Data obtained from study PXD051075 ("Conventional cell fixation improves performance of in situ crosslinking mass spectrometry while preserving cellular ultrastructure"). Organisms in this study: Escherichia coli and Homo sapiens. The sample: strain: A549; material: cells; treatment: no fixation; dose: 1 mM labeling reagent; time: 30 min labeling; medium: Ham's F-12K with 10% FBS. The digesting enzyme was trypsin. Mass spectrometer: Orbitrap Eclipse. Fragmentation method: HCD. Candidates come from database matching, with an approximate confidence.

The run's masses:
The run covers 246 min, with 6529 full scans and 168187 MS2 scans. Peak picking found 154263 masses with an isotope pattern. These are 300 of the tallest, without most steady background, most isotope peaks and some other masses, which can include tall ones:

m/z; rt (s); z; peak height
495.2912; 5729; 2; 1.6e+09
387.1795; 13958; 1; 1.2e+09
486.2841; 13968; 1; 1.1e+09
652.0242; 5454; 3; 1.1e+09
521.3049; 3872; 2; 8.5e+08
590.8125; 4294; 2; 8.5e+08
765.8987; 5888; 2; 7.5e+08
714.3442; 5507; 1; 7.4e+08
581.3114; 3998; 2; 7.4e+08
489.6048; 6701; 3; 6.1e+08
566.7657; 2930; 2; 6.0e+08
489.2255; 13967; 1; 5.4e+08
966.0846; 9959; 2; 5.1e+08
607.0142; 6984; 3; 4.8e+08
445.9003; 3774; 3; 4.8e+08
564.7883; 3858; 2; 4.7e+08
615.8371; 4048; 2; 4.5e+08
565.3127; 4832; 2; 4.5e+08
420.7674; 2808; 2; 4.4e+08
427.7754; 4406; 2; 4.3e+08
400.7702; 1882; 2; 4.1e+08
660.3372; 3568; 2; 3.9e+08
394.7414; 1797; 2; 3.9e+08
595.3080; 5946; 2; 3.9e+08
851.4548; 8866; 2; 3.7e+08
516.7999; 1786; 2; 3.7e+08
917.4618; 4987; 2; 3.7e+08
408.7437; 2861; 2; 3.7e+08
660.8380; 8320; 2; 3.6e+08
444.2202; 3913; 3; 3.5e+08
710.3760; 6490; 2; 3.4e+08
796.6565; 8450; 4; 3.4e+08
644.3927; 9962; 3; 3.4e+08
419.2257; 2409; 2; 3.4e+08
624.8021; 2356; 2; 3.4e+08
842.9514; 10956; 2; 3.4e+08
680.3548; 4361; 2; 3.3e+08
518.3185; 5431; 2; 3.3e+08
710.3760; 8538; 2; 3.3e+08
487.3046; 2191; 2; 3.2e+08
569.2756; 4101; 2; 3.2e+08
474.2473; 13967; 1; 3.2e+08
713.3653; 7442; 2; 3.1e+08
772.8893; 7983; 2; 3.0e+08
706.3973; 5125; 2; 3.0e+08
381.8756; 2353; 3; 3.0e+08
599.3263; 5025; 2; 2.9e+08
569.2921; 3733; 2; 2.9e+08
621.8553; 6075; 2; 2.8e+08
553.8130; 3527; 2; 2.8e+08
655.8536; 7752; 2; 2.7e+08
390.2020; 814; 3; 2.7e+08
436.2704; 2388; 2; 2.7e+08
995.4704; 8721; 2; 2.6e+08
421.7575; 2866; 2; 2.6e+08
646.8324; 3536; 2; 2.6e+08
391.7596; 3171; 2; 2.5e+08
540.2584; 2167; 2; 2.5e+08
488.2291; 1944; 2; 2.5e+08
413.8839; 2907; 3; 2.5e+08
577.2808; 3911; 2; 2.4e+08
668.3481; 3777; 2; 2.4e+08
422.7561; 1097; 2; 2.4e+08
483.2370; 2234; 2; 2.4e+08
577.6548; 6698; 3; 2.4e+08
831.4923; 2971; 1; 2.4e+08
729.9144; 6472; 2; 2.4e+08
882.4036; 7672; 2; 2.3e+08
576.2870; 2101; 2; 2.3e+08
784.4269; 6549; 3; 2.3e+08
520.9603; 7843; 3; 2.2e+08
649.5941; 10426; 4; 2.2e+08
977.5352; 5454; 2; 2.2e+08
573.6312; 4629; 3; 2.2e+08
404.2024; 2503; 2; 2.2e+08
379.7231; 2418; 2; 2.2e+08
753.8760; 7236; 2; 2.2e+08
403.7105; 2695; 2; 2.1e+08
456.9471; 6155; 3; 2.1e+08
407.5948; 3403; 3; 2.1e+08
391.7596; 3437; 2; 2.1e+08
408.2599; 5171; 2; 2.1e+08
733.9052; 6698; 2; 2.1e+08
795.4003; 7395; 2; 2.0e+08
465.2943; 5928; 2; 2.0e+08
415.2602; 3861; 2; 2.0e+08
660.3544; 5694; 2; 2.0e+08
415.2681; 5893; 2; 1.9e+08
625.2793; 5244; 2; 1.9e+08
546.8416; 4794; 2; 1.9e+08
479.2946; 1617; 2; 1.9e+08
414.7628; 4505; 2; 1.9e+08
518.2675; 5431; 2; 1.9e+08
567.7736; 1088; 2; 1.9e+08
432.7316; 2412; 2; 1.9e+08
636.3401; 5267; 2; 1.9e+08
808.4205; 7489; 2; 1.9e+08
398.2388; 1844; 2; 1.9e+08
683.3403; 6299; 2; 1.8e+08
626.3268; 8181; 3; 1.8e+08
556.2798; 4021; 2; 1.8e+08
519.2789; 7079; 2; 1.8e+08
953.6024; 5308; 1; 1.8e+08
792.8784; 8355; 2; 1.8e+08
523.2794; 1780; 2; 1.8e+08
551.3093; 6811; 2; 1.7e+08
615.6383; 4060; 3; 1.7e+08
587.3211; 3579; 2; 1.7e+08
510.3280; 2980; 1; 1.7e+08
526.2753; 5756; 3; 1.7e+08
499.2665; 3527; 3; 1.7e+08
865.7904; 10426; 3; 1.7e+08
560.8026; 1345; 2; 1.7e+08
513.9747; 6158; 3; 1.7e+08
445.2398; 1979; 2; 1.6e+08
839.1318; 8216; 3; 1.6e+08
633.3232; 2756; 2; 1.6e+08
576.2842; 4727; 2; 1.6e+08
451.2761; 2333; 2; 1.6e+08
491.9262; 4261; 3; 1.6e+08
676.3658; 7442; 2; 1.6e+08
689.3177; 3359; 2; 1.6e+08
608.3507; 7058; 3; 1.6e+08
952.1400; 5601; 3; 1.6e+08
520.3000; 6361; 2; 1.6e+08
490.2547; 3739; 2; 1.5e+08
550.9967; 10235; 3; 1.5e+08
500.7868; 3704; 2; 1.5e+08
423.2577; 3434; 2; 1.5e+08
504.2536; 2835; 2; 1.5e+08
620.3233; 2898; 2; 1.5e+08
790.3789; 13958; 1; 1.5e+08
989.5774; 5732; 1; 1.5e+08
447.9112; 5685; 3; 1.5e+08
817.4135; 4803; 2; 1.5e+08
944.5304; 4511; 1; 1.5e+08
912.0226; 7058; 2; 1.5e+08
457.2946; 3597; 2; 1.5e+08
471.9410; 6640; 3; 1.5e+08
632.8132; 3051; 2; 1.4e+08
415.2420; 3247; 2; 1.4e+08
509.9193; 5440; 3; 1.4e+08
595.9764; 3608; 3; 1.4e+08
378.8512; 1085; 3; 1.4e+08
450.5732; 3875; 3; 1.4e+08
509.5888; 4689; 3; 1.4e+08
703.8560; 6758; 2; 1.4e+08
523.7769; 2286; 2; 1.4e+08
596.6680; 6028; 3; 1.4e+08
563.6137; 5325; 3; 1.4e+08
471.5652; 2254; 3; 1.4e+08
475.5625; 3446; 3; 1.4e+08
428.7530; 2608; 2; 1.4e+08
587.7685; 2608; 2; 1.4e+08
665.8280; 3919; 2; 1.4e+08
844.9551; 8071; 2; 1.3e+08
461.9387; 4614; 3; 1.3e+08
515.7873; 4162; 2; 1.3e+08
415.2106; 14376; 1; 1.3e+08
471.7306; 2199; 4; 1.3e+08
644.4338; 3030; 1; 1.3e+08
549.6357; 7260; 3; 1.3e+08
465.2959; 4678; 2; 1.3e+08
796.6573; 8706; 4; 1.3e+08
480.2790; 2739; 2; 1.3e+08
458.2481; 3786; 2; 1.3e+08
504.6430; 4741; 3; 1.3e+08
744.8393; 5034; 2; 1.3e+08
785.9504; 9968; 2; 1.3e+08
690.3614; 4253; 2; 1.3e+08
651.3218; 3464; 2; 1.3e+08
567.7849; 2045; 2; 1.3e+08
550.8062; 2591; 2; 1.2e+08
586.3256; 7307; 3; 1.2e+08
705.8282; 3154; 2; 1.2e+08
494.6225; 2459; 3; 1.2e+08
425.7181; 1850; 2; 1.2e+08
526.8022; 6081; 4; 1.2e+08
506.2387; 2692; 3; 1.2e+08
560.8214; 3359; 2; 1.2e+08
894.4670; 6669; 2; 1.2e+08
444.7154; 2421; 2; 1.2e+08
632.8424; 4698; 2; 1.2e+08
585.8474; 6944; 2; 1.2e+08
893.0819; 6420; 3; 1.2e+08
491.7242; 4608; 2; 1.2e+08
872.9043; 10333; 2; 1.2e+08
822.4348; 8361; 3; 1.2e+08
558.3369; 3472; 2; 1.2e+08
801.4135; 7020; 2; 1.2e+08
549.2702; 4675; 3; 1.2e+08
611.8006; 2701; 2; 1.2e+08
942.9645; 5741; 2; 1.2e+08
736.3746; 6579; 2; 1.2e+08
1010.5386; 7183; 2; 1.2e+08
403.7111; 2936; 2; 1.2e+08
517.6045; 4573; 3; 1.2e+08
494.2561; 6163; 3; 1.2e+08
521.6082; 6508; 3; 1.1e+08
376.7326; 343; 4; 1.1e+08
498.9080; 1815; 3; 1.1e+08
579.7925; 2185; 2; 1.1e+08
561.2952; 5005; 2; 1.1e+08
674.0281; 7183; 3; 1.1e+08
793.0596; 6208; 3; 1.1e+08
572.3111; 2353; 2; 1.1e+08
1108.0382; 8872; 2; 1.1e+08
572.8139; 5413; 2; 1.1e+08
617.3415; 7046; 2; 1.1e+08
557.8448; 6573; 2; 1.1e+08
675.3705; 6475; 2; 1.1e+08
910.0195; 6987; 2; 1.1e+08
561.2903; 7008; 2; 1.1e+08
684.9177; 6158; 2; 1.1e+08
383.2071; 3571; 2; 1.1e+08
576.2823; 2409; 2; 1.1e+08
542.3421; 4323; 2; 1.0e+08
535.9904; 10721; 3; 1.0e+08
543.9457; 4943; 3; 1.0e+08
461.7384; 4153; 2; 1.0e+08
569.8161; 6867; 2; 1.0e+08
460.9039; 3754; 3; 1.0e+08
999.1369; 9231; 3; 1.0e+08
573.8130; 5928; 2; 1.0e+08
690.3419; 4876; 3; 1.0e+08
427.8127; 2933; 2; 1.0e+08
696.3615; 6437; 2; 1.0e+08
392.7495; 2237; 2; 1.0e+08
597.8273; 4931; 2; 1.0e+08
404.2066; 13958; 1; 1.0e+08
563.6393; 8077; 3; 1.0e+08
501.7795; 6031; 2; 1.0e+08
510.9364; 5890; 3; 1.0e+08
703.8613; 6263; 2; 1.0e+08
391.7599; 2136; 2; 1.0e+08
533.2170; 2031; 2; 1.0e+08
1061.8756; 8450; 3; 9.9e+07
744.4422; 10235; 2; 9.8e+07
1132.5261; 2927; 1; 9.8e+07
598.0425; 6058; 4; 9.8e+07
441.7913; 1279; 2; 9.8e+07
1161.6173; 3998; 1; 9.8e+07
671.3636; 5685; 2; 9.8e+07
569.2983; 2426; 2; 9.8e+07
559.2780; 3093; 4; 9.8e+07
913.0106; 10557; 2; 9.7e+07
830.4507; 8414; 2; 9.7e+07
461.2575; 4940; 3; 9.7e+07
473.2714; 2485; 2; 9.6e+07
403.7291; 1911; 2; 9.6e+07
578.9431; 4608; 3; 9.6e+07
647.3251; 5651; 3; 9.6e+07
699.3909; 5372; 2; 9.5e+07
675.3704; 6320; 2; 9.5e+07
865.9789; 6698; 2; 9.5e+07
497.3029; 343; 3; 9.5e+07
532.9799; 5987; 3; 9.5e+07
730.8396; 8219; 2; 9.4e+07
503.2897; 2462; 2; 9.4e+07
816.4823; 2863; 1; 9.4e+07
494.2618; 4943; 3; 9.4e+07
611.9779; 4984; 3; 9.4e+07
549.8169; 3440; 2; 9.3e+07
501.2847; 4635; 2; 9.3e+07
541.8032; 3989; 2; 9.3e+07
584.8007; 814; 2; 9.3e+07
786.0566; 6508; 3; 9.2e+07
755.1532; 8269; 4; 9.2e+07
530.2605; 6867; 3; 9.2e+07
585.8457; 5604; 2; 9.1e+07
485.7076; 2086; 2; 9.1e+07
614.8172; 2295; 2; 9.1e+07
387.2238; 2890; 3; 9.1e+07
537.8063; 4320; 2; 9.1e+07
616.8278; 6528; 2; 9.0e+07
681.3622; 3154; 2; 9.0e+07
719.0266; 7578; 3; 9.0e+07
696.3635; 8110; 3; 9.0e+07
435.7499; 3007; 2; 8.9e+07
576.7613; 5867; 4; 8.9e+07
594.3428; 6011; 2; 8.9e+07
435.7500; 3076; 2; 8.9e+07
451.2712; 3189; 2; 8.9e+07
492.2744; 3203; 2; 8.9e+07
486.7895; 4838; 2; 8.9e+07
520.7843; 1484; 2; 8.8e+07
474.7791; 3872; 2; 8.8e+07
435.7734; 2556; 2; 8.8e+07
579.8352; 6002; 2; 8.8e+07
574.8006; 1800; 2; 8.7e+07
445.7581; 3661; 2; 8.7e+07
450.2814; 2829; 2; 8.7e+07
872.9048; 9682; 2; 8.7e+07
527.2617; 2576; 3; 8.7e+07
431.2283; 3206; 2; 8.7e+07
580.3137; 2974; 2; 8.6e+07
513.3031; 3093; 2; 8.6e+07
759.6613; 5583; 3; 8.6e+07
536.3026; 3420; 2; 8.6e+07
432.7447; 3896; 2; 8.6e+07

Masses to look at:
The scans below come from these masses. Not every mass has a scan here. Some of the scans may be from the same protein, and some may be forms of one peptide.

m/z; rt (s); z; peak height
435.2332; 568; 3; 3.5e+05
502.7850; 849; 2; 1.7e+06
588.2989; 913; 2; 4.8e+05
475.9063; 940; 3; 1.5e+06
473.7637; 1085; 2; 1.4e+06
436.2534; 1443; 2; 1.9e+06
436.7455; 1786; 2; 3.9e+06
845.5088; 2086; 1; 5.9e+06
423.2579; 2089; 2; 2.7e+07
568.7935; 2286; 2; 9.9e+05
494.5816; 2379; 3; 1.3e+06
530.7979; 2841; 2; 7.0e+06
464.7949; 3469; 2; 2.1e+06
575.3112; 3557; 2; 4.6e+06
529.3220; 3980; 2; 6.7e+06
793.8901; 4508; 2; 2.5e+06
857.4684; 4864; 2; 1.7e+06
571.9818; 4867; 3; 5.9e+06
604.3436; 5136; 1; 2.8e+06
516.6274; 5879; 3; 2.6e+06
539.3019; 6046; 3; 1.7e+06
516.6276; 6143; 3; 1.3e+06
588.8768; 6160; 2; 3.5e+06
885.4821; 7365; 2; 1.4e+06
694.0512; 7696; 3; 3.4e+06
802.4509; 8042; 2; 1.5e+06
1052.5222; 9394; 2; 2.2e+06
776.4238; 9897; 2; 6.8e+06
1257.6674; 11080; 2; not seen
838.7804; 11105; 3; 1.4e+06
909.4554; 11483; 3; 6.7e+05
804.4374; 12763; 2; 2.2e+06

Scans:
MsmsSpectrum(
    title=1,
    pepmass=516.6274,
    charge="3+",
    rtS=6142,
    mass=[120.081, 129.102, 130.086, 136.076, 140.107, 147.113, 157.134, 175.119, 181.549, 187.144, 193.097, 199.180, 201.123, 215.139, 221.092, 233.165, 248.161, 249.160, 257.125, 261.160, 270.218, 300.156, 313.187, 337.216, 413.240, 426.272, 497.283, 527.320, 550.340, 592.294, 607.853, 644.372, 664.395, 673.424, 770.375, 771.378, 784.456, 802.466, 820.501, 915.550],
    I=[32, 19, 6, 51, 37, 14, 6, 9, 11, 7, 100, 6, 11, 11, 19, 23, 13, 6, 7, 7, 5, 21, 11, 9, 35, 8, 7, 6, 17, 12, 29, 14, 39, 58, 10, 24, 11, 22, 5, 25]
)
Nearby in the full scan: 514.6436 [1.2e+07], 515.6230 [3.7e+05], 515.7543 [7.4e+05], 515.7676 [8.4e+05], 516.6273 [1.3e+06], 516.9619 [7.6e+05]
ID: GYLDK[+56.0262]LEPSKITK [highly likely]
Peaks accounted for: y1 (147.113) | y2 (248.161) | y6 (673.424) | y6(2+) (337.216) | y7 (802.466) | y8 (915.550) | y9(2+) (550.340) | y10(2+) (607.853) | y11(2+) (664.395) | b2 (221.092) | y1-H2O (129.102) | y1-NH3 (130.086) | y7-H2O (784.456) | a2 (193.097) | int IT-CO (187.144) | int IT (215.139) | int DK[+56.0262] (300.156) | int PSK (313.187) | int LDK[+56.0262] (413.240) | int PSKI (426.272) | int PSKIT (527.320) | Y immonium (136.076)

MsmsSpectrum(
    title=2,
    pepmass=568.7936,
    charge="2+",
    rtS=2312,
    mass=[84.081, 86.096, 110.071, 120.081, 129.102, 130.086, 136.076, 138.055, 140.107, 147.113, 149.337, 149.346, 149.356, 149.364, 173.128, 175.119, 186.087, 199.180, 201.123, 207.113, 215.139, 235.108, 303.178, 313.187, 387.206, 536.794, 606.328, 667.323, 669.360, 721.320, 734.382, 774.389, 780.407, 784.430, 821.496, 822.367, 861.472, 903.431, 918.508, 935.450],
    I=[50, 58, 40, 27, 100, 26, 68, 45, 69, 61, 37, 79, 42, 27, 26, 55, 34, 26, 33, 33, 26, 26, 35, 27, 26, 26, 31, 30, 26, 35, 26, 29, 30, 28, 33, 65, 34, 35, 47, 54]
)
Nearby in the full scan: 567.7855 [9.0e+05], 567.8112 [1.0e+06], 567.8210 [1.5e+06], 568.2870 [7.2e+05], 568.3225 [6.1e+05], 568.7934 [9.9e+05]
ID: AM[+15.9949]K[+56.0262]QVAGTMK [about even]
Peaks accounted for: y1 (147.113) | y6 (606.328) | y7 (734.382) | y8 (918.508) | y1-H2O (129.102) | y1-NH3 (130.086) | parent-CH4SO(2+) (536.794) | K-NH3 immonium (84.081)

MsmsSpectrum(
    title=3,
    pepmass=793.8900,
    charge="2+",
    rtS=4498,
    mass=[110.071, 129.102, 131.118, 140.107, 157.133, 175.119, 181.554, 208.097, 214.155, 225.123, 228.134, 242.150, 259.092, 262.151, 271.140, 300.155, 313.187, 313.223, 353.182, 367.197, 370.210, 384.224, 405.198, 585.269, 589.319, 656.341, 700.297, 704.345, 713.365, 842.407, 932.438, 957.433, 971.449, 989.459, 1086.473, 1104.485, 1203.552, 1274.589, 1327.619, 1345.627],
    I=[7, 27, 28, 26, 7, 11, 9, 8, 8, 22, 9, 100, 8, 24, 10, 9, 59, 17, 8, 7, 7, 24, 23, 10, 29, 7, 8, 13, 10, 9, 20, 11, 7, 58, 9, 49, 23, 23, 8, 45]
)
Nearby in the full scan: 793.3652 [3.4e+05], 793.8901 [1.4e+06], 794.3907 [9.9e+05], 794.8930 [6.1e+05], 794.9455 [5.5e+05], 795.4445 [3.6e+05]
ID: LQAAVDGPMDK[+56.0262]KEE [highly likely]
Peaks accounted for: y3 (405.198) | y4 (589.319) | y5 (704.345) | y7 (932.438) | y8 (989.459) | y9 (1104.485) | y10 (1203.552) | y11 (1274.589) | y12 (1345.627) | b2 (242.150) | b3 (313.187) | b4 (384.224) | y2-H2O (259.092) | y8-H2O (971.449) | y9-H2O (1086.473) | y12-H2O (1327.619) | b2-NH3 (225.123) | b4-NH3 (367.197) | a2 (214.155) | int QAA (271.140) | int DK[+56.0262] (300.155) | int K[+56.0262]K (313.223) | int QAAV (370.210) | int PMDK[+56.0262]K (656.341)

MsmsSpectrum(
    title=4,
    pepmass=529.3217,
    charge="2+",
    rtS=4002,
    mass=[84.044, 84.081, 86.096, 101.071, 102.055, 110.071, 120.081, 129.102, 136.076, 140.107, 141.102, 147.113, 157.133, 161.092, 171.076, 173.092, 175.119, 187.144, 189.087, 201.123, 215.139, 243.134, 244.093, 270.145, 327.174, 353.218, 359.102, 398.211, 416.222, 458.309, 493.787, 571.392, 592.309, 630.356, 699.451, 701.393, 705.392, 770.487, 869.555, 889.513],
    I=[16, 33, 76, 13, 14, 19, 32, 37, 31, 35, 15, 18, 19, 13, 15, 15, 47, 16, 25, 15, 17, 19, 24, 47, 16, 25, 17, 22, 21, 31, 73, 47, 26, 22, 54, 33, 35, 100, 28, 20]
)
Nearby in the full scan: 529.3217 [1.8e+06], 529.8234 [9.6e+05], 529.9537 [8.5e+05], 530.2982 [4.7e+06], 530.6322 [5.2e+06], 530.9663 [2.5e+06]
ID: STVAQLVK[+56.0262]R [highly likely]
Peaks accounted for: y1 (175.119) | y3 (458.309) | y4 (571.392) | y5 (699.451) | y6 (770.487) | y7 (869.555) | b2 (189.087) | b2-H2O (171.076) | b3-H2O (270.145) | a2 (161.092) | int TV (201.123) | Q-NH3 immonium (84.044) | L/I immonium (86.096) | Q immonium (101.071)

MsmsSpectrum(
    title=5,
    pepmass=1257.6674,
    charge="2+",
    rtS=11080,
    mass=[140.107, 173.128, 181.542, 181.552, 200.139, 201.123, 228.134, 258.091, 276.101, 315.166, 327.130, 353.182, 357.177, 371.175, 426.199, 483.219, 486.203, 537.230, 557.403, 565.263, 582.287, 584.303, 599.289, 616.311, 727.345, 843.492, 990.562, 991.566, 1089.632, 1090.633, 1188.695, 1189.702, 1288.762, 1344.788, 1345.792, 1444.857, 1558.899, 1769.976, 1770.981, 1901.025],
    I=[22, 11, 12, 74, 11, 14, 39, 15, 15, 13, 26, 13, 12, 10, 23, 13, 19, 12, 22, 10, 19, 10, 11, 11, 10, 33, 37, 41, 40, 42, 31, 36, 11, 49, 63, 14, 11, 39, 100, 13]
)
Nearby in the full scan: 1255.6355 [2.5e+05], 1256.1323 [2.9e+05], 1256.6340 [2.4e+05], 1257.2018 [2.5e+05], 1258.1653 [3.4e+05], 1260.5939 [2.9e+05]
ID: GMSLNLEPDNVGVVVFGNDK[+56.0262]LIK [less likely]; else GMSLNLEPDNVGVVVFGNDKLIK[+56.0262] [less likely]
The doubt is over which residue is modified.
Peaks accounted for (best match): y4 (557.403) | y7 (843.492) | y8 (990.562) | y9 (1089.632) | y10 (1188.695) | y12 (1344.788) | y16 (1769.976) | b3 (276.101) | b6 (616.311) | b3-H2O (258.091) | b4-H2O (371.175) | b5-NH3 (486.203) | b6-NH3 (599.289) | b7-H2O (727.345) | int SLN (315.166) | int PDN (327.130) | int NLE (357.177) | int PDNV (426.199) | int PDNVG (483.219) | int PDNVGV (582.287) | y8+i (991.566) | y9+i (1090.633) | y10+i (1189.702) | y12+i (1345.792)

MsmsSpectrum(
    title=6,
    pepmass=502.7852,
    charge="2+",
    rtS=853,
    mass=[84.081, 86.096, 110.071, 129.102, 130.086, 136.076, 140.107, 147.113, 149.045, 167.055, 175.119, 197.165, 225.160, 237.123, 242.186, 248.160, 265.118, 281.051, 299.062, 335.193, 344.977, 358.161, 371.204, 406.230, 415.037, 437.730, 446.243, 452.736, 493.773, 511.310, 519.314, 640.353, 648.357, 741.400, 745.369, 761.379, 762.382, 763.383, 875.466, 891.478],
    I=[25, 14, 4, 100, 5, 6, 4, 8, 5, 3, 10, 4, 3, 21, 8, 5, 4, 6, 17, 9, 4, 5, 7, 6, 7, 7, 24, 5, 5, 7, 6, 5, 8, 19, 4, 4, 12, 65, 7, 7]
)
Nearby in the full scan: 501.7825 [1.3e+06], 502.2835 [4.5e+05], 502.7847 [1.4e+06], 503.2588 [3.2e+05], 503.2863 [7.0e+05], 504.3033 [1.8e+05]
ID: LKDELASTK [almost certain]
Peaks accounted for: y1 (147.113) | y2 (248.160) | y3 (335.193) | y4 (406.230) | y5 (519.314) | y6 (648.357) | y7 (763.383) | y8 (891.478) | y8(2+) (446.243) | b2 (242.186) | y1-H2O (129.102) | y1-NH3 (130.086) | y7-H2O (745.369) | y8-NH3(2+) (437.730) | b2-NH3 (225.160) | int DEL (358.161) | K-NH3 immonium (84.081) | L/I immonium (86.096)

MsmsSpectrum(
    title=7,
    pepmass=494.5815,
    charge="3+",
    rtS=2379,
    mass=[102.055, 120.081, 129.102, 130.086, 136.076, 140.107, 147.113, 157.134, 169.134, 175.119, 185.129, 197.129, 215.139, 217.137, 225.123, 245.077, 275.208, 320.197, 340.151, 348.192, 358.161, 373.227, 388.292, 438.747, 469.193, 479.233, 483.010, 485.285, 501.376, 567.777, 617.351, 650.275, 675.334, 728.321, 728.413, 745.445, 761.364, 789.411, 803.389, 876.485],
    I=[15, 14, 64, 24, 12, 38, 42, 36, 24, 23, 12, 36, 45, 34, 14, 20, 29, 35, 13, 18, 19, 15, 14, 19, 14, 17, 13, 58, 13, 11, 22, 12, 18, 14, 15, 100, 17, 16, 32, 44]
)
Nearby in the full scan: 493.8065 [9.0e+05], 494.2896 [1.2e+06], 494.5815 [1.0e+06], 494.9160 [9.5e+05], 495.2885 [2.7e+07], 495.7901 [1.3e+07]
ID: K[+56.0262]YMEENDQLKK [more likely than not]; else [+56.0262]-KYMEENDQLKK [less likely]
The doubt is over which residue is modified.
Peaks accounted for (best match): y1 (147.113) | y2 (275.208) | y3 (388.292) | y9(2+) (567.777) | b2 (348.192) | b3 (479.233) | y1-H2O (129.102) | y1-NH3 (130.086) | a1 (157.134) | a2 (320.197) | E immonium (102.055) | Y immonium (136.076)

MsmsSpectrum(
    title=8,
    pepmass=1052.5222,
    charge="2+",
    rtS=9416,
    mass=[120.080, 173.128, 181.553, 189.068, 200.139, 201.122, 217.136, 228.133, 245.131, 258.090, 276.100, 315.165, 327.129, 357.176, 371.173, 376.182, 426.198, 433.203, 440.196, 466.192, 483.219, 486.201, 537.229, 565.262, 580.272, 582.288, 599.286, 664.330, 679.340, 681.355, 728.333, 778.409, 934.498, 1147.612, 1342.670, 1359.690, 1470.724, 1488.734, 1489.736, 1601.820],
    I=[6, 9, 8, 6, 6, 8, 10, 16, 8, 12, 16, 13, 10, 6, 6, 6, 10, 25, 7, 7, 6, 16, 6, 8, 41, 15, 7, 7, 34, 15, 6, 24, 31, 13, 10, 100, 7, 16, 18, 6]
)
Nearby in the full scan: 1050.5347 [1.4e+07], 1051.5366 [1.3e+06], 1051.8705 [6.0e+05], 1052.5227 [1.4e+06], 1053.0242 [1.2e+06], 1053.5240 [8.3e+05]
ID: GMSLNLEPDNVGVVVFGNDK [almost certain]
Peaks accounted for: y3 (376.182) | y4 (433.203) | y5 (580.272) | y6 (679.340) | y7 (778.409) | y9 (934.498) | y11 (1147.612) | y13 (1359.690) | y14 (1488.734) | y15 (1601.820) | b2 (189.068) | b3 (276.100) | y13-NH3 (1342.670) | y14-H2O (1470.724) | b3-H2O (258.090) | b4-H2O (371.173) | b5-NH3 (486.201) | b6-NH3 (599.286) | b7-NH3 (728.333) | int SL-CO (173.128) | int LN-CO (200.139) | int SL (201.122) | int LN (228.133) | int SLN (315.165) | int PDN (327.129) | int NLE (357.176) | int PDNV (426.198) | int PDNVG (483.219) | int PDNVGV (582.288) | F immonium (120.080) | y14+i (1489.736)

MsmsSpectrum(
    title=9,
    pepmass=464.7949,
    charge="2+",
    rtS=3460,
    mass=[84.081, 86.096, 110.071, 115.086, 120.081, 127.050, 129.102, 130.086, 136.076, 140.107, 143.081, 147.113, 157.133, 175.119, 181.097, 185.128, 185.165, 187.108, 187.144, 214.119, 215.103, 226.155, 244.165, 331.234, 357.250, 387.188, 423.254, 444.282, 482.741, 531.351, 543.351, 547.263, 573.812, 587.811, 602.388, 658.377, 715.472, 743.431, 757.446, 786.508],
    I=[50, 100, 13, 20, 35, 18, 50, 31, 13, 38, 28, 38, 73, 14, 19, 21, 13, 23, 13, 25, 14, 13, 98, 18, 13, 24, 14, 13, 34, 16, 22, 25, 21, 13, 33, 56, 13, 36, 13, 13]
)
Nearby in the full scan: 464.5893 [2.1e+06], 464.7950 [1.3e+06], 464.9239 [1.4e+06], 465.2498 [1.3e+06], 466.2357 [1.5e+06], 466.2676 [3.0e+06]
ID: AAALASLK[+56.0262]K [highly likely]
Peaks accounted for: y1 (147.113) | y2 (331.234) | y4 (531.351) | y5 (602.388) | y6 (715.472) | y7 (786.508) | b2 (143.081) | b3 (214.119) | y1-H2O (129.102) | y1-NH3 (130.086) | a2 (115.086) | K-NH3 immonium (84.081) | L/I immonium (86.096)

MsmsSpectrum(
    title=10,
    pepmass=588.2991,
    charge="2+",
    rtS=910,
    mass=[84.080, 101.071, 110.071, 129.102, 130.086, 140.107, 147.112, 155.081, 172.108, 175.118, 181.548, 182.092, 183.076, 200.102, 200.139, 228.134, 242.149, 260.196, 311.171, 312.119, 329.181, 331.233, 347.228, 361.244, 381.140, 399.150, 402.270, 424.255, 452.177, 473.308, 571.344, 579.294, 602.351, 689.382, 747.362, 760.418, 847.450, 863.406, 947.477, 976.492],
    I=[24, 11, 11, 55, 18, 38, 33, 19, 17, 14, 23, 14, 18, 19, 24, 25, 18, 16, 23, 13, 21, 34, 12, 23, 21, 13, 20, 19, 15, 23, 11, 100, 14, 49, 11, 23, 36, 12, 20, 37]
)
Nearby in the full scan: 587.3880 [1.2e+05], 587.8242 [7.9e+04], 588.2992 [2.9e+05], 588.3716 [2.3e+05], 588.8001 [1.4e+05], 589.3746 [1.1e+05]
ID: QAESASEAAK[+56.0262]K [highly likely]
Peaks accounted for: y1 (147.112) | y2 (331.233) | y3 (402.270) | y4 (473.308) | y5 (602.351) | y6 (689.382) | y7 (760.418) | y8 (847.450) | y9 (976.492) | b2 (200.102) | y1-H2O (129.102) | y1-NH3 (130.086) | b2-H2O (182.092) | b2-NH3 (183.076) | b3-NH3 (312.119) | b4-NH3 (399.150) | a1 (101.071) | a2 (172.108) | parent-H2O(2+) (579.294) | K-NH3 immonium (84.080)

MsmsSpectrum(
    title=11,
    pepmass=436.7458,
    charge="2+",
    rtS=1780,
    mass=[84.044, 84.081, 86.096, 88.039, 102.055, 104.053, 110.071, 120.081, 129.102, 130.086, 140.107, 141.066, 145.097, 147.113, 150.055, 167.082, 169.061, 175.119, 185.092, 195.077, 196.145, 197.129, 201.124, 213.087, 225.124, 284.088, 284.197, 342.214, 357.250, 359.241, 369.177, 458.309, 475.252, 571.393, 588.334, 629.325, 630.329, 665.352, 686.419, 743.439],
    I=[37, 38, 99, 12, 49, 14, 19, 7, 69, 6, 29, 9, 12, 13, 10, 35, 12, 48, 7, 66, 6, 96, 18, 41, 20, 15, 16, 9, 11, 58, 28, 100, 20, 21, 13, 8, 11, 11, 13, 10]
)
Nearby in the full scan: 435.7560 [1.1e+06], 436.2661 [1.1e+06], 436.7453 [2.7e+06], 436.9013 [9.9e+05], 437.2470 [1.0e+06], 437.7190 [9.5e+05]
ID: EGDIVK[+56.0262]R [highly likely]
Peaks accounted for: y1 (175.119) | y2 (359.241) | y3 (458.309) | y4 (571.393) | y5 (686.419) | y6 (743.439) | y2-NH3 (342.214) | b2-H2O (169.061) | b3-H2O (284.088) | a1 (102.055) | E-H2O immonium (84.044) | L/I immonium (86.096) | D immonium (88.039)

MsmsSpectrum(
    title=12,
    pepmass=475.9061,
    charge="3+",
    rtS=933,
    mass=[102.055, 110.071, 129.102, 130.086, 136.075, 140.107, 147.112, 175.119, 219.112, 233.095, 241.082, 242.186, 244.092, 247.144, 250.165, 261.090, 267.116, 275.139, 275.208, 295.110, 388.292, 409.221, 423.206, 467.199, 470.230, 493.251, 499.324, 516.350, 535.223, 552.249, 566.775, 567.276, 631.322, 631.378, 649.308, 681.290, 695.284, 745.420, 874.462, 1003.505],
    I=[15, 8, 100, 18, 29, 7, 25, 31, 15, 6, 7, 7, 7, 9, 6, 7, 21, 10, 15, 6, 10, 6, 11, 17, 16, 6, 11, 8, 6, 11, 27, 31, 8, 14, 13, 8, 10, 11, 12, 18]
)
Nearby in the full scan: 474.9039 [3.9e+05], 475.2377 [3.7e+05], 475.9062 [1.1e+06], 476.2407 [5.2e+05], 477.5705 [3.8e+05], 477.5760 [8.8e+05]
ID: KYMEENDQLKK [almost certain]
Peaks accounted for: y1 (147.112) | y2 (275.208) | y3 (388.292) | y4 (516.350) | y5 (631.378) | y6 (745.420) | y7 (874.462) | y8 (1003.505) | y10(2+) (649.308) | b3 (423.206) | b4 (552.249) | b5 (681.290) | y1-H2O (129.102) | y1-NH3 (130.086) | y4-NH3 (499.324) | y4-NH3(2+) (250.165) | y8-H2O(2+) (493.251) | b2-NH3 (275.139) | b4-NH3 (535.223) | parent-NH3(3+) (470.230) | int ME-CO (233.095) | int LK (242.186) | int EN (244.092) | int ME (261.090) | int YM-CO (267.116) | int YM (295.110) | E immonium (102.055) | Y immonium (136.075)

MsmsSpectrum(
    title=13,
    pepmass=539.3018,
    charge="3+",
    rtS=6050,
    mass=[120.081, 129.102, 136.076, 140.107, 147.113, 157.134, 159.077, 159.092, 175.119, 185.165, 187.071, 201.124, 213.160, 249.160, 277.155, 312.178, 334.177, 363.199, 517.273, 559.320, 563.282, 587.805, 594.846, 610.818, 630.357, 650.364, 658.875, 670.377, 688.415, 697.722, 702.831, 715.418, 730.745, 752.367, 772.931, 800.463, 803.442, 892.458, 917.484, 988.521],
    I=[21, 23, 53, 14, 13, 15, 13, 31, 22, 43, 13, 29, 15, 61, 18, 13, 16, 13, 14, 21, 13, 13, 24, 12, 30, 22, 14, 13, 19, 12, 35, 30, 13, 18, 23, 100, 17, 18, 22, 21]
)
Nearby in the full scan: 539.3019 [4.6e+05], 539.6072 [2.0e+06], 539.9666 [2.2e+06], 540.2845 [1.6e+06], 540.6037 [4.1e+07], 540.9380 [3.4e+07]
ID: ADLQK[+56.0262]LKDELASTK [less likely]; else ADLQKLK[+56.0262]DELASTK [less likely]; else ADLQKLKDELASTK[+56.0262] [less likely]
The doubt is over which residue is modified.
Peaks accounted for (best match): y1 (147.113) | y10(2+) (594.846) | y11(2+) (658.875) | y12(2+) (715.418) | y13(2+) (772.931) | b2 (187.071) | y1-H2O (129.102) | y11-NH3(2+) (650.364) | a2 (159.077)

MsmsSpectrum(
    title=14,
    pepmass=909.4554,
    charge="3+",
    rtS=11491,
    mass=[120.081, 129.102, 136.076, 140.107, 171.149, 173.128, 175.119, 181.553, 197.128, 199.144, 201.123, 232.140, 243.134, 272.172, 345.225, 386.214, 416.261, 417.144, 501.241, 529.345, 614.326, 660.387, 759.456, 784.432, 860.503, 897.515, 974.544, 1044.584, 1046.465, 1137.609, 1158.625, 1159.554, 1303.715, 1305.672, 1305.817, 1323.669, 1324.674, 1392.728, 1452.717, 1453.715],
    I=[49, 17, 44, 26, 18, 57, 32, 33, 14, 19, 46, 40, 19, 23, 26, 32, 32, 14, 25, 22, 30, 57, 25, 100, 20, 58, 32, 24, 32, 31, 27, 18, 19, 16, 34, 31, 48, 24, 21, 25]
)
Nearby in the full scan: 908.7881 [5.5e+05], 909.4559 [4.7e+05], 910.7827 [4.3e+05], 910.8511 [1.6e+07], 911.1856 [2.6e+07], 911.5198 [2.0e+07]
ID: TVVN[+0.9840]GKEC[+57.0215]INFASFNFLGLLDNPR [more likely than not]; else TVVNGKEC[+57.0215]IN[+0.9840]FASFNFLGLLDNPR [less likely]
The doubt is over which residue is modified.
Peaks accounted for (best match): y1 (175.119) | y2 (272.172) | y3 (386.214) | y4 (501.241) | y5 (614.326) | y7 (784.432) | y8 (897.515) | y9 (1044.584) | y10 (1158.625) | y12 (1392.728) | b2 (201.123) | a2 (173.128) | int VV-CO (171.149) | int VV (199.144) | F immonium (120.081)

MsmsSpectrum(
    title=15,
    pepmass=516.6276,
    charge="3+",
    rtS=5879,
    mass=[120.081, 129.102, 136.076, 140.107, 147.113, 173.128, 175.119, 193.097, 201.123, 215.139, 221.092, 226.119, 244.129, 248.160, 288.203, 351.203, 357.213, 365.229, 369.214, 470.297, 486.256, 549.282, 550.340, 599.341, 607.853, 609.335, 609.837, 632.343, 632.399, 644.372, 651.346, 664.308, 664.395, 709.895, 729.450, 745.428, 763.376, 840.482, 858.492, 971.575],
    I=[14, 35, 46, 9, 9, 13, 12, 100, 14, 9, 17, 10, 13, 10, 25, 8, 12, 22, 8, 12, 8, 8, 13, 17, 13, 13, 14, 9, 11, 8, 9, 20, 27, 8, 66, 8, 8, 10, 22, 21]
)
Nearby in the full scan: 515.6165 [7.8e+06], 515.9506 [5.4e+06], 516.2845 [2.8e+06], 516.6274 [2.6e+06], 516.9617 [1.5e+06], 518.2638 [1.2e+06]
The same precursor as scan 1, but 4 min earlier. A modification may sit on another residue here, which would move the fragments between the two sites. Recurring here: scan 1's b2, y1, y2, y9(2+), y10(2+) and y11(2+).
ID: GYLDKLEPSK[+56.0262]ITK [more likely than not]
Peaks accounted for: y1 (147.113) | y2 (248.160) | y5 (632.399) | y6 (729.450) | y6(2+) (365.229) | y7 (858.492) | y8 (971.575) | y9(2+) (550.340) | y10(2+) (607.853) | y11(2+) (664.395) | b2 (221.092) | y1-H2O (129.102) | y7-H2O (840.482) | y10-NH3(2+) (599.341) | a2 (193.097) | int IT (215.139) | int DK (244.129) | int PSK[+56.0262]-H2O (351.203) | int LDK (357.213) | int PSK[+56.0262] (369.214) | int LDKL (470.297) | int DKLE (486.256) | Y immonium (136.076)

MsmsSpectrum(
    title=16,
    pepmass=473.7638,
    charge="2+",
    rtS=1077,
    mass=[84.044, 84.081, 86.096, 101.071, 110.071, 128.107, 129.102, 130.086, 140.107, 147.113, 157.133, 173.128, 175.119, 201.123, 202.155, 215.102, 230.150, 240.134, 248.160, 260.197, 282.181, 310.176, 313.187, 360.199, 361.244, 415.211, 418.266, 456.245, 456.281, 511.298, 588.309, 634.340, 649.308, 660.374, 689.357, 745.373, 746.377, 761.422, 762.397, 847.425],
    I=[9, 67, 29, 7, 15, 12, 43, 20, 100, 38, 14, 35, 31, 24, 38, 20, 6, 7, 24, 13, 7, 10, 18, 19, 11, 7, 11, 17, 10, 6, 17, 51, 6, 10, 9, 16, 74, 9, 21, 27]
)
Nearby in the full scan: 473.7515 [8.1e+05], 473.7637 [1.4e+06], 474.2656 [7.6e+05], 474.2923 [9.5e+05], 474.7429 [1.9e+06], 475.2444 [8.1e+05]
ID: K[+56.0262]QSEGLTK [more likely than not]; else [+56.0262]-KQSEGLTK [less likely]
The doubt is over which residue is modified.
Peaks accounted for (best match): y1 (147.113) | y2 (248.160) | y3 (361.244) | y4 (418.266) | y6 (634.340) | y7 (762.397) | b2 (313.187) | y1-H2O (129.102) | y1-NH3 (130.086) | y2-H2O (230.150) | y4-NH3(2+) (201.123) | y7-NH3 (745.373) | a1 (157.133) | E-H2O immonium (84.044) | K-NH3 immonium (84.081) | L/I immonium (86.096) | Q immonium (101.071)

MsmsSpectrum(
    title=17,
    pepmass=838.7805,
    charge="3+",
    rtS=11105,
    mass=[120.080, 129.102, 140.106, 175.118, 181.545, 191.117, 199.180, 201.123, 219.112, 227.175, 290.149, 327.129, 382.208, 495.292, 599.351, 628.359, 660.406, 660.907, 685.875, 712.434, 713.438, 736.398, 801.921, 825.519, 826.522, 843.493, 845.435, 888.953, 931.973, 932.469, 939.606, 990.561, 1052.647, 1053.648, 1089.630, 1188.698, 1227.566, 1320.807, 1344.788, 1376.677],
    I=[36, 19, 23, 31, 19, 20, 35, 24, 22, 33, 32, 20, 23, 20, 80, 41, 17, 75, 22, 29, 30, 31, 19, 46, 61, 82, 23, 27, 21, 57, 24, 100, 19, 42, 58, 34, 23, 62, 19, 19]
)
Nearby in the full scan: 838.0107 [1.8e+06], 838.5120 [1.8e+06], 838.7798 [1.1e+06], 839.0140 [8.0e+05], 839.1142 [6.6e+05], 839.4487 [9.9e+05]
ID: GMSLNLEPDNVGVVVFGNDK[+56.0262]LIK [less likely]; else GMSLNLEPDNVGVVVFGNDKLIK[+56.0262] [less likely]
The doubt is over which residue is modified.
Peaks accounted for (best match): y7 (843.493) | y8 (990.561) | y9 (1089.630) | y10 (1188.698) | y12 (1344.788) | b12 (1227.566) | y1-H2O (129.102) | int PDN (327.129) | F immonium (120.080)

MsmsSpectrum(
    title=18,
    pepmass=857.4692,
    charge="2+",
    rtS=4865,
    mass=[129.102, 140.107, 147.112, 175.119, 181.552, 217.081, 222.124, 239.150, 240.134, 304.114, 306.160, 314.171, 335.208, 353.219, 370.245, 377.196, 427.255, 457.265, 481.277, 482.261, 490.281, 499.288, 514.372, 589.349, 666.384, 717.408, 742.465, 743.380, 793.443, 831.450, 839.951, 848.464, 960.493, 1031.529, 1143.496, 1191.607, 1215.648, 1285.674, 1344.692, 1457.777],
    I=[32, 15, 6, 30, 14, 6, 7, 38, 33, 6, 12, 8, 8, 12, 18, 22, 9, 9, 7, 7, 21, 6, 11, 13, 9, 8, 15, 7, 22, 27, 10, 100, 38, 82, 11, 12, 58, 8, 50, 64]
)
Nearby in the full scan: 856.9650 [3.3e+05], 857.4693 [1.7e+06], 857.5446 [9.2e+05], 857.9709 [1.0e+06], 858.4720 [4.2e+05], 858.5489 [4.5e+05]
ID: QKLEK[+56.0262]AENQVLAMR [highly likely]
Peaks accounted for: y1 (175.119) | y2 (306.160) | y3 (377.196) | y4 (490.281) | y5 (589.349) | y6 (717.408) | y7 (831.450) | y8 (960.493) | y9 (1031.529) | y10 (1215.648) | y11 (1344.692) | y12 (1457.777) | y13(2+) (793.443) | b3 (370.245) | b4 (499.288) | b2-H2O (239.150) | b2-NH3 (240.134) | b3-NH3 (353.219) | b4-H2O (481.277) | b4-NH3 (482.261) | b5-NH3 (666.384) | parent-H2O(2+) (848.464) | int EK[+56.0262] (314.171) | int LEK[+56.0262] (427.255)

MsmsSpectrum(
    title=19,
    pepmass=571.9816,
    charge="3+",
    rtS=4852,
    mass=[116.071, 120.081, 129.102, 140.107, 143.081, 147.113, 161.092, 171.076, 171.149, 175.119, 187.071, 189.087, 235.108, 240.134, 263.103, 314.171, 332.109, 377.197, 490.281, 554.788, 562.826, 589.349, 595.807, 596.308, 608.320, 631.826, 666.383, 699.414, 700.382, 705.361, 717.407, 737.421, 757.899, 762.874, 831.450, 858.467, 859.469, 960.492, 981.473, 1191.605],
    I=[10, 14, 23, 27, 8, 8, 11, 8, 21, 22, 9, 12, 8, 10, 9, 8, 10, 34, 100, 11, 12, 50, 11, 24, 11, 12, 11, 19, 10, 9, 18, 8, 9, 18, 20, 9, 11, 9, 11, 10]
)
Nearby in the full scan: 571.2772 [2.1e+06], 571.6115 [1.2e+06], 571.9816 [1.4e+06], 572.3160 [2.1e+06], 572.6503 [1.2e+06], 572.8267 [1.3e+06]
The same neutral mass as scan 18, in a different charge state and at about the same time. Shared peaks include scan 18's y1, y3, y4, y5, y6, y7 and y8.
ID: QKLEK[+56.0262]AENQVLAMR [highly likely]
Peaks accounted for: y1 (175.119) | y3 (377.197) | y4 (490.281) | y5 (589.349) | y6 (717.407) | y7 (831.450) | y8 (960.492) | y6-NH3 (700.382) | b2-NH3 (240.134) | b2-H2O(2+) (120.081) | b5-NH3 (666.383) | b6-NH3 (737.421) | b9-NH3(2+) (554.788) | int EK[+56.0262] (314.171)

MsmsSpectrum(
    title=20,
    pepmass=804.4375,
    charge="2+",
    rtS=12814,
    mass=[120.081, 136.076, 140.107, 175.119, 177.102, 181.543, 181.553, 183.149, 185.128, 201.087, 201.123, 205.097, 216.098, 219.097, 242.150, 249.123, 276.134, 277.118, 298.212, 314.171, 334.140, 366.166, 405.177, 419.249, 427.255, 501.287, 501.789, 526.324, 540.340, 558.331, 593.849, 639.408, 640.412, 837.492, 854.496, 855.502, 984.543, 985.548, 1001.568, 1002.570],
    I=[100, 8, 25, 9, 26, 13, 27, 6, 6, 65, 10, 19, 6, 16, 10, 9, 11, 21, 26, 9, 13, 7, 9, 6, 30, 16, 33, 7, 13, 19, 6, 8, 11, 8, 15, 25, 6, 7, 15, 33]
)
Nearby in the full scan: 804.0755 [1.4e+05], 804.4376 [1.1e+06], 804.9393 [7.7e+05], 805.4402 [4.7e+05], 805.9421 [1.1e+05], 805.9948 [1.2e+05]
ID: LK[+56.0262]EIVTNFLAGFEA [highly likely]
Peaks accounted for: y2 (219.097) | y3 (366.166) | b2 (298.212) | b3 (427.255) | b4 (540.340) | b5 (639.408) | b7 (854.496) | b8 (1001.568) | b8(2+) (501.287) | y2-H2O (201.087) | y4-H2O (405.177) | b8-NH3 (984.543) | int GF-CO (177.102) | int LA (185.128) | int VT (201.123) | int GF (205.097) | int TN (216.098) | int LAG (242.150) | int FE-CO (249.123) | int AGF (276.134) | int FE (277.118) | int K[+56.0262]E (314.171) | int GFE (334.140) | int K[+56.0262]EIV (526.324) | F immonium (120.081) | b8-NH3+i (985.548)

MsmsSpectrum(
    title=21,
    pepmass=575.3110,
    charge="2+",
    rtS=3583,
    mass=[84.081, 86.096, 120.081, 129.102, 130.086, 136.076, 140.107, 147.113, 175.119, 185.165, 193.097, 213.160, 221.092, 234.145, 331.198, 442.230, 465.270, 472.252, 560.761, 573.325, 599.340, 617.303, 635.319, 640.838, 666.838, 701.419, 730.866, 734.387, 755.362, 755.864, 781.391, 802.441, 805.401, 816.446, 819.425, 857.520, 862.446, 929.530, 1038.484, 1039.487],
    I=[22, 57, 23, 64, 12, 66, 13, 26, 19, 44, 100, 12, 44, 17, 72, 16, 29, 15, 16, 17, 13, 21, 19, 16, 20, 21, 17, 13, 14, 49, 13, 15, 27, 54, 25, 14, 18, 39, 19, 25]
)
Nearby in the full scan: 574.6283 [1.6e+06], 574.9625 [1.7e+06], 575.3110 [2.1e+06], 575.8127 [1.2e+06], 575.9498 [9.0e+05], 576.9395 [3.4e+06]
Relative to scan 1, this peptide measures about 398.25 Da lighter. Shared peaks include scan 1's b2 and y1. Moved by the same mass, divided by the ion's charge: that scan's y11(2+) to 465.270 (y8(2+) here).
ID: GYLDKLEPSK [almost certain]
Peaks accounted for: y1 (147.113) | y2 (234.145) | y3 (331.198) | y5 (573.325) | y6 (701.419) | y7 (816.446) | y8 (929.530) | y8(2+) (465.270) | b2 (221.092) | b7 (819.425) | y1-H2O (129.102) | y1-NH3 (130.086) | y4-H2O (442.230) | a2 (193.097) | K-NH3 immonium (84.081) | L/I immonium (86.096) | Y immonium (136.076)

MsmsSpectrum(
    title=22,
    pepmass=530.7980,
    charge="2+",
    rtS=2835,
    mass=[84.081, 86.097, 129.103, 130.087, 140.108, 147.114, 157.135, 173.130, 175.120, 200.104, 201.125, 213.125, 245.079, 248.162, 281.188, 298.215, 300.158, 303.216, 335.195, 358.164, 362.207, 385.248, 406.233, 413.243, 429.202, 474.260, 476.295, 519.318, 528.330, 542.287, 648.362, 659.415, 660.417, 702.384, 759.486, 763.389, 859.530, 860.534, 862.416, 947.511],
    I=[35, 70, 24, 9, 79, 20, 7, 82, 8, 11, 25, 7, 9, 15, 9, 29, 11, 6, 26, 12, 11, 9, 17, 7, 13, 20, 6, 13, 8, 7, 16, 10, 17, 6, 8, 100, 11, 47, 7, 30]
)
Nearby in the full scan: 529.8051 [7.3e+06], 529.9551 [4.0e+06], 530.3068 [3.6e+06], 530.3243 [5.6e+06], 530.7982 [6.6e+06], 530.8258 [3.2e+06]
Relative to scan 6, the neutral mass is about 56.03 Da heavier. Shared peaks include that scan's y1, y2, y3, y4, y5, y6 and y7. Moved by the same mass, divided by the ion's charge: scan 6's b2 to 298.215, y8 to 947.511, y8(2+) to 474.260.
ID: LK[+56.0262]DELASTK [highly likely]
Peaks accounted for: y1 (147.114) | y2 (248.162) | y3 (335.195) | y4 (406.233) | y5 (519.318) | y6 (648.362) | y7 (763.389) | y8 (947.511) | y8(2+) (474.260) | b2 (298.215) | b3 (413.243) | b4 (542.287) | y1-H2O (129.103) | y1-NH3 (130.087) | b2-NH3 (281.188) | a3 (385.248) | int DE (245.079) | int K[+56.0262]D (300.158) | int DEL (358.164) | int K[+56.0262]DE (429.202) | K-NH3 immonium (84.081) | L/I immonium (86.097)

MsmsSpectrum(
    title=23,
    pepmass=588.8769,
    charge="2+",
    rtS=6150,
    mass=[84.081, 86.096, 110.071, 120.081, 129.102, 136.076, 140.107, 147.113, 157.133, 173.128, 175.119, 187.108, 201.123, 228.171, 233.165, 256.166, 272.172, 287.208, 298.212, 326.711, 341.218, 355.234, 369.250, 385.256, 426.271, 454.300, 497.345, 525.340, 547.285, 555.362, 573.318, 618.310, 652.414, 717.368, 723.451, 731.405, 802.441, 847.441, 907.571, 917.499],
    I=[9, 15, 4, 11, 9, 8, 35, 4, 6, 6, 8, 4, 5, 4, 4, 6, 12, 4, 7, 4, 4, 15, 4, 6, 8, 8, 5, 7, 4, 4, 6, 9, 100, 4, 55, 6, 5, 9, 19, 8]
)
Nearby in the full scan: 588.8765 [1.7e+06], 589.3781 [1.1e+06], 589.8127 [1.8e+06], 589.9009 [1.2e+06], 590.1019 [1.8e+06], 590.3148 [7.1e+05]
ID: VGLK[+56.0262]APGIIPR [highly likely]
Peaks accounted for: y1 (175.119) | y2 (272.172) | y3 (385.256) | y5 (555.362) | y6 (652.414) | y6(2+) (326.711) | y7 (723.451) | y8 (907.571) | b4 (454.300) | b5 (525.340) | a2 (129.102) | a5 (497.345) | int K[+56.0262]A-CO (228.171) | int K[+56.0262]A (256.166) | int LK[+56.0262] (298.212) | int GLK[+56.0262] (355.234) | int LK[+56.0262]A (369.250) | int GLK[+56.0262]A (426.271) | L/I immonium (86.096)

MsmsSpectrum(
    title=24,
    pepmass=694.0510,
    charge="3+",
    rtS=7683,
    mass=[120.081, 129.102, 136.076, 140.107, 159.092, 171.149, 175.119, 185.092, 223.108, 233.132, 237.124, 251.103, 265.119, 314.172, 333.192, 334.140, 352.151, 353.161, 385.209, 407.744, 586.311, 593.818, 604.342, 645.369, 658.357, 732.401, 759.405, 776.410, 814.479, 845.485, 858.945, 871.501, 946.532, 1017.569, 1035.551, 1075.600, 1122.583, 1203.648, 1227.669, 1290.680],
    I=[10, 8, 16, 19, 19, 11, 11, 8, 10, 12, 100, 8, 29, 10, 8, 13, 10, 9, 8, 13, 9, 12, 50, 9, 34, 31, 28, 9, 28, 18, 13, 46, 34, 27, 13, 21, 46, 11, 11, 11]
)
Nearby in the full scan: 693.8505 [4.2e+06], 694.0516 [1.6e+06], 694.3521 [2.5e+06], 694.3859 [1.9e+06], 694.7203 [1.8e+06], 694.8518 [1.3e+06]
ID: VVDALGNAIDGK[+56.0262]GPIGSK[+56.0262]TR [about even]
Peaks accounted for: y1 (175.119) | y5 (604.342) | y7 (814.479) | y7(2+) (407.744) | y8 (871.501) | y11 (1227.669) | b3 (314.172) | b4 (385.209) | a2 (171.149)

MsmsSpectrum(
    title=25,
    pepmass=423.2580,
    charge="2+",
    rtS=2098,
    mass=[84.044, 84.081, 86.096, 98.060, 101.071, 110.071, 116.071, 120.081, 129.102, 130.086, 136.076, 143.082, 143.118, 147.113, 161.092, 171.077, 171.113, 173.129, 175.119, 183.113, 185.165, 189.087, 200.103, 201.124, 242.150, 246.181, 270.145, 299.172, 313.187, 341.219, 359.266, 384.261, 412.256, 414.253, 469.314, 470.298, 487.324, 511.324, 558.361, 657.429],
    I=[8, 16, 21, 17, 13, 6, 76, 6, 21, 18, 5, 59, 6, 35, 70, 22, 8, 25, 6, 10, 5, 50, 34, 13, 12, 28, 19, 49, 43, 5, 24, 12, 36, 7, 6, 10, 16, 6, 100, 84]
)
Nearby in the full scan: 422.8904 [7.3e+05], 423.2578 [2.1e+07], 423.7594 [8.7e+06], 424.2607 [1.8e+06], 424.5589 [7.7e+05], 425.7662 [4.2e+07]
Compared with scan 4, the neutral mass is about 212.13 Da lighter. Recurring here: that scan's b2. Shifted by that mass: scan 4's y3 to 246.181 (y2 here), y4 to 359.266 (y3 here), y5 to 487.324 (y4 here), y6 to 558.361 (y5 here), y7 to 657.429 (y6 here).
ID: STVAQLVK [almost certain]
Peaks accounted for: y1 (147.113) | y2 (246.181) | y3 (359.266) | y4 (487.324) | y5 (558.361) | y6 (657.429) | b2 (189.087) | y1-H2O (129.102) | y1-NH3 (130.086) | y4-H2O (469.314) | y4-NH3 (470.298) | b2-H2O (171.077) | b3-H2O (270.145) | a2 (161.092) | parent-H2O(2+) (414.253) | int VA-CO (143.118) | int VA (171.113) | int TV-CO (173.129) | int TV-H2O (183.113) | int AQ (200.103) | int TV (201.124) | int QL (242.150) | int VAQ (299.172) | int AQL (313.187) | int QLV (341.219) | int VAQL (412.256) | Q-NH3 immonium (84.044) | K-NH3 immonium (84.081) | L/I immonium (86.096) | Q immonium (101.071)

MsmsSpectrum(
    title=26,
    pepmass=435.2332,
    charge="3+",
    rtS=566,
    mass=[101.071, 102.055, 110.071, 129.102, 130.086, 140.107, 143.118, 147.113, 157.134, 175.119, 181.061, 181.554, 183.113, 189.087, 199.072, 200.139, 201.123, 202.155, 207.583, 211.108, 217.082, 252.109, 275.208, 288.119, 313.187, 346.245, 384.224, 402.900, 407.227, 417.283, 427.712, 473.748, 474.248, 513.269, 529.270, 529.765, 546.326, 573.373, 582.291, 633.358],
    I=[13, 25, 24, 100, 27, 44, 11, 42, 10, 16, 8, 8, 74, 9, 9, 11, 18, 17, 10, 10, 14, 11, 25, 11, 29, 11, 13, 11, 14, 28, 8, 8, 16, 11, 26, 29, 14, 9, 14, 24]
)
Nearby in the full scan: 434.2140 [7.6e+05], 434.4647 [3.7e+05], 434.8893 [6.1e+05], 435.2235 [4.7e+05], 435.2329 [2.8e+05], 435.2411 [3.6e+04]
ID: K[+56.0262]QAESASEAAKK [more likely than not]; else [+56.0262]-KQAESASEAAKK [less likely]
The doubt is over which residue is modified.
Peaks accounted for (best match): y1 (147.113) | y2 (275.208) | y3 (346.245) | y4 (417.283) | y5 (546.326) | y6 (633.358) | b2 (313.187) | b3 (384.224) | b4 (513.269) | y1-H2O (129.102) | y1-NH3 (130.086) | b5-H2O (582.291) | a1 (157.134) | int AES (288.119) | Q immonium (101.071) | E immonium (102.055)

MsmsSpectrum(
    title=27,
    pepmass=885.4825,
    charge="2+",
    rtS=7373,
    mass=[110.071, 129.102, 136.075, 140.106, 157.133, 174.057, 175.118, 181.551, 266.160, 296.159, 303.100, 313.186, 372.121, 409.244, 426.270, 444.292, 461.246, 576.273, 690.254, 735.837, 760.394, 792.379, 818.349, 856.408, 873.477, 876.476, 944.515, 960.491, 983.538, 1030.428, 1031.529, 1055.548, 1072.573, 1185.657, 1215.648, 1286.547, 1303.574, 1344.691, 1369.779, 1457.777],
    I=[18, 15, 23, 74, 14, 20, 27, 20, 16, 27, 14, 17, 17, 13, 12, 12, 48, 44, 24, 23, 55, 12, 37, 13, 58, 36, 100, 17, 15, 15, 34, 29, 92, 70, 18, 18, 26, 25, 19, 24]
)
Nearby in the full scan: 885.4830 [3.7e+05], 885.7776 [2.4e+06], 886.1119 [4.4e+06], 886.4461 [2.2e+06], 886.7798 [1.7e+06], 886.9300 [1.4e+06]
ID: QK[+56.0262]LEK[+56.0262]AENQVLAMR [less likely]
Peaks accounted for: y1 (175.118) | y8 (960.491) | y9 (1031.529) | y10 (1215.648) | y11 (1344.691) | y12 (1457.777) | b2 (313.186) | b3 (426.270) | b2-NH3 (296.159) | b3-NH3 (409.244) | parent-H2O(2+) (876.476)

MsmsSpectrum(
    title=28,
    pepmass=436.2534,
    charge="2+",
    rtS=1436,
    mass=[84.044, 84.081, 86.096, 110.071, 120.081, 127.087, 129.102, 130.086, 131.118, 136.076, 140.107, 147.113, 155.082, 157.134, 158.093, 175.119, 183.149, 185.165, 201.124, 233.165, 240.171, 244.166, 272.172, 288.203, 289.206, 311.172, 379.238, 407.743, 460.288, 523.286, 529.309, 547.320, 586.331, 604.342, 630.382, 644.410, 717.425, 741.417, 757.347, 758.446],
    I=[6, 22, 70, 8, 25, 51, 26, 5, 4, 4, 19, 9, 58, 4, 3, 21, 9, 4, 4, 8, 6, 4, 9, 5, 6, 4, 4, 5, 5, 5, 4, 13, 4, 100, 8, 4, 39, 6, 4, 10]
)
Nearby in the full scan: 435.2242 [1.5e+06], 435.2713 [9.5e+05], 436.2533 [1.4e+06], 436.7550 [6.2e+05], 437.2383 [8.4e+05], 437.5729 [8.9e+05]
ID: GPIGSK[+56.0262]TR [highly likely]
Peaks accounted for: y1 (175.119) | y3 (460.288) | y4 (547.320) | y5 (604.342) | y6 (717.425) | y7(2+) (407.743) | b2 (155.082) | y1-NH3 (158.093) | y4-H2O (529.309) | y5-H2O (586.331) | a2 (127.087) | a3 (240.171) | L/I immonium (86.096)

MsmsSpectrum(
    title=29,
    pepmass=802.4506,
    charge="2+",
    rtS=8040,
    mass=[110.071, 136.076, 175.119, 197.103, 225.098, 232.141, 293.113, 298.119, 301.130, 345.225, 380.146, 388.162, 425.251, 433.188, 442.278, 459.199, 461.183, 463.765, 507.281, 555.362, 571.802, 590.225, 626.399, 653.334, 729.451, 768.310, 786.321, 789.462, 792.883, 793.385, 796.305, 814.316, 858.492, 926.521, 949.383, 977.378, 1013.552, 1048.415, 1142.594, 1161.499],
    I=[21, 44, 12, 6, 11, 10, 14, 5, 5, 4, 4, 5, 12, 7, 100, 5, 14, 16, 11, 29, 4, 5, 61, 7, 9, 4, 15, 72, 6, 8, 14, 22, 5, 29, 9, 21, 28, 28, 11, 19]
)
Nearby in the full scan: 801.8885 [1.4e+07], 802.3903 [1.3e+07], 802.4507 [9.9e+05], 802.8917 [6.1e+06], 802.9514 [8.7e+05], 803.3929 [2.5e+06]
ID: GYLDK[+56.0262]LEPSKITK[+56.0262] [less likely]; else GEKGQAGPPGIGIPGLR [less likely]; else GYLDK[+56.0262]LEPSK[+56.0262]ITK [less likely]
Peaks accounted for (best match): y6 (729.451) | y7 (858.492) | Y immonium (136.076)

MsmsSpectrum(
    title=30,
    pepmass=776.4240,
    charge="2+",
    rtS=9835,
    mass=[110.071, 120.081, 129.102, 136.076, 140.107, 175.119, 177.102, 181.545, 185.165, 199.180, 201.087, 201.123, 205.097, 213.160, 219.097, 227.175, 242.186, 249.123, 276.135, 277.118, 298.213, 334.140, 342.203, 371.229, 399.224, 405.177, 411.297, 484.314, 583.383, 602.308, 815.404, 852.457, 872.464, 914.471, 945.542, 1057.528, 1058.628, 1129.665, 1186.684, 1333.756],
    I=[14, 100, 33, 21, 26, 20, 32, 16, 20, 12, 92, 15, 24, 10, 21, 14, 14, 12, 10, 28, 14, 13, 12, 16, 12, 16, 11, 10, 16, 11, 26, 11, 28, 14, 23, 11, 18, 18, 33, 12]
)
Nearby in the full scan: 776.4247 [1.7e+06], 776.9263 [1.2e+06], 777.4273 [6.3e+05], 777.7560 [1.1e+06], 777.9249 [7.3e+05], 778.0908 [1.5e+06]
Relative to scan 20, the neutral mass is about 56.03 Da lighter. Shared peaks include scan 20's y2. Shifted by that mass: scan 20's b2 to 242.186, b3 to 371.229, b4 to 484.314, b5 to 583.383, b8 to 945.542.
ID: LKEIVTNFLAGFEA [almost certain]
Peaks accounted for: y2 (219.097) | b2 (242.186) | b3 (371.229) | b4 (484.314) | b5 (583.383) | b8 (945.542) | b9 (1058.628) | b10 (1129.665) | b11 (1186.684) | b12 (1333.756) | y2-H2O (201.087) | y4-H2O (405.177) | int GF-CO (177.102) | int IV-CO (185.165) | int VT (201.123) | int GF (205.097) | int IV (213.160) | int FE-CO (249.123) | int AGF (276.135) | int FE (277.118) | int GFE (334.140) | int EIV (342.203) | F immonium (120.081)

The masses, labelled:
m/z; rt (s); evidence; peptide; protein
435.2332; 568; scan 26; K[+56.0262]QAESASEAAKK (site uncertain); BCAP31
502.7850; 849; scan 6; LKDELASTK; BCAP31
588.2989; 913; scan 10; QAESASEAAK[+56.0262]K; BCAP31
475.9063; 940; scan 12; KYMEENDQLKK; BCAP31
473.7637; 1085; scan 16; K[+56.0262]QSEGLTK (site uncertain); BCAP31
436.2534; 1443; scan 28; GPIGSK[+56.0262]TR; ATP5F1A
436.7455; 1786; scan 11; EGDIVK[+56.0262]R; ATP5F1A
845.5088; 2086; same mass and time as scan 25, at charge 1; STVAQLVK; ATP5F1A
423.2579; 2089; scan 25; STVAQLVK; ATP5F1A
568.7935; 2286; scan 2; AM[+15.9949]K[+56.0262]QVAGTMK (only a guess); ATP5F1A, if the peptide is right
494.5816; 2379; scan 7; K[+56.0262]YMEENDQLKK (site uncertain); BCAP31
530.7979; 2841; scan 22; LK[+56.0262]DELASTK; BCAP31
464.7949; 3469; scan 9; AAALASLK[+56.0262]K; SPTLC1
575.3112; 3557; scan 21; GYLDKLEPSK; ATP5F1A
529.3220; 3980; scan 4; STVAQLVK[+56.0262]R; ATP5F1A
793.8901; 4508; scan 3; LQAAVDGPMDK[+56.0262]KEE; BCAP31
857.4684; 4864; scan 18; QKLEK[+56.0262]AENQVLAMR; BCAP31
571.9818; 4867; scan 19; QKLEK[+56.0262]AENQVLAMR; BCAP31
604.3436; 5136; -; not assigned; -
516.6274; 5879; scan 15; GYLDKLEPSK[+56.0262]ITK (uncertain); ATP5F1A, if the peptide is right
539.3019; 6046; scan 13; ADLQK[+56.0262]LKDELASTK (only a guess); BCAP31, if the peptide is right
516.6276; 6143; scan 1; GYLDK[+56.0262]LEPSKITK; ATP5F1A
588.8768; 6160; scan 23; VGLK[+56.0262]APGIIPR; ATP5F1A
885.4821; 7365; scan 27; QK[+56.0262]LEK[+56.0262]AENQVLAMR (only a guess); BCAP31, if the peptide is right
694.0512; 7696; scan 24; VVDALGNAIDGK[+56.0262]GPIGSK[+56.0262]TR (only a guess); ATP5F1A, if the peptide is right
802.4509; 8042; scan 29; GYLDK[+56.0262]LEPSKITK[+56.0262] (only a guess); ATP5F1A, if the peptide is right
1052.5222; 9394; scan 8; GMSLNLEPDNVGVVVFGNDK; ATP5F1A
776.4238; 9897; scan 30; LKEIVTNFLAGFEA; ATP5F1A
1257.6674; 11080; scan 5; GMSLNLEPDNVGVVVFGNDK[+56.0262]LIK (only a guess); ATP5F1A, if the peptide is right
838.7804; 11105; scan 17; GMSLNLEPDNVGVVVFGNDK[+56.0262]LIK (only a guess); ATP5F1A, if the peptide is right
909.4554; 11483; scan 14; TVVN[+0.9840]GKEC[+57.0215]INFASFNFLGLLDNPR (site uncertain); SPTLC1
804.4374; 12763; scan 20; LK[+56.0262]EIVTNFLAGFEA; ATP5F1A

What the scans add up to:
- Scans 1, 4, 8, 11, 20, 21, 23, 25, 28 and 30: 9 peptides of ATP synthase F(1) complex subunit alpha, mitochondrial (ATP5F1A, P25705). These scans cover residues 104-123, 127-133, 162-169, 172-182, 254-262, 494-506 and 540-553 of its 553 residues. Scans 2, 5, 15, 17, 24 and 29 may belong here too.
- Scans 3, 6, 7, 10, 12, 16, 18, 19, 22 and 26: 7 peptides of B-cell receptor-associated protein 31 (BCAP31, P51572). These scans cover residues 138-159, 191-221 and 233-246 of its 246 residues. Scans 13 and 27 may belong here too.
- Scans 9 and 14: 2 peptides of Serine palmitoyltransferase 1 (SPTLC1, O15269). These scans cover residues 93-116 and 119-127 of its 473 residues.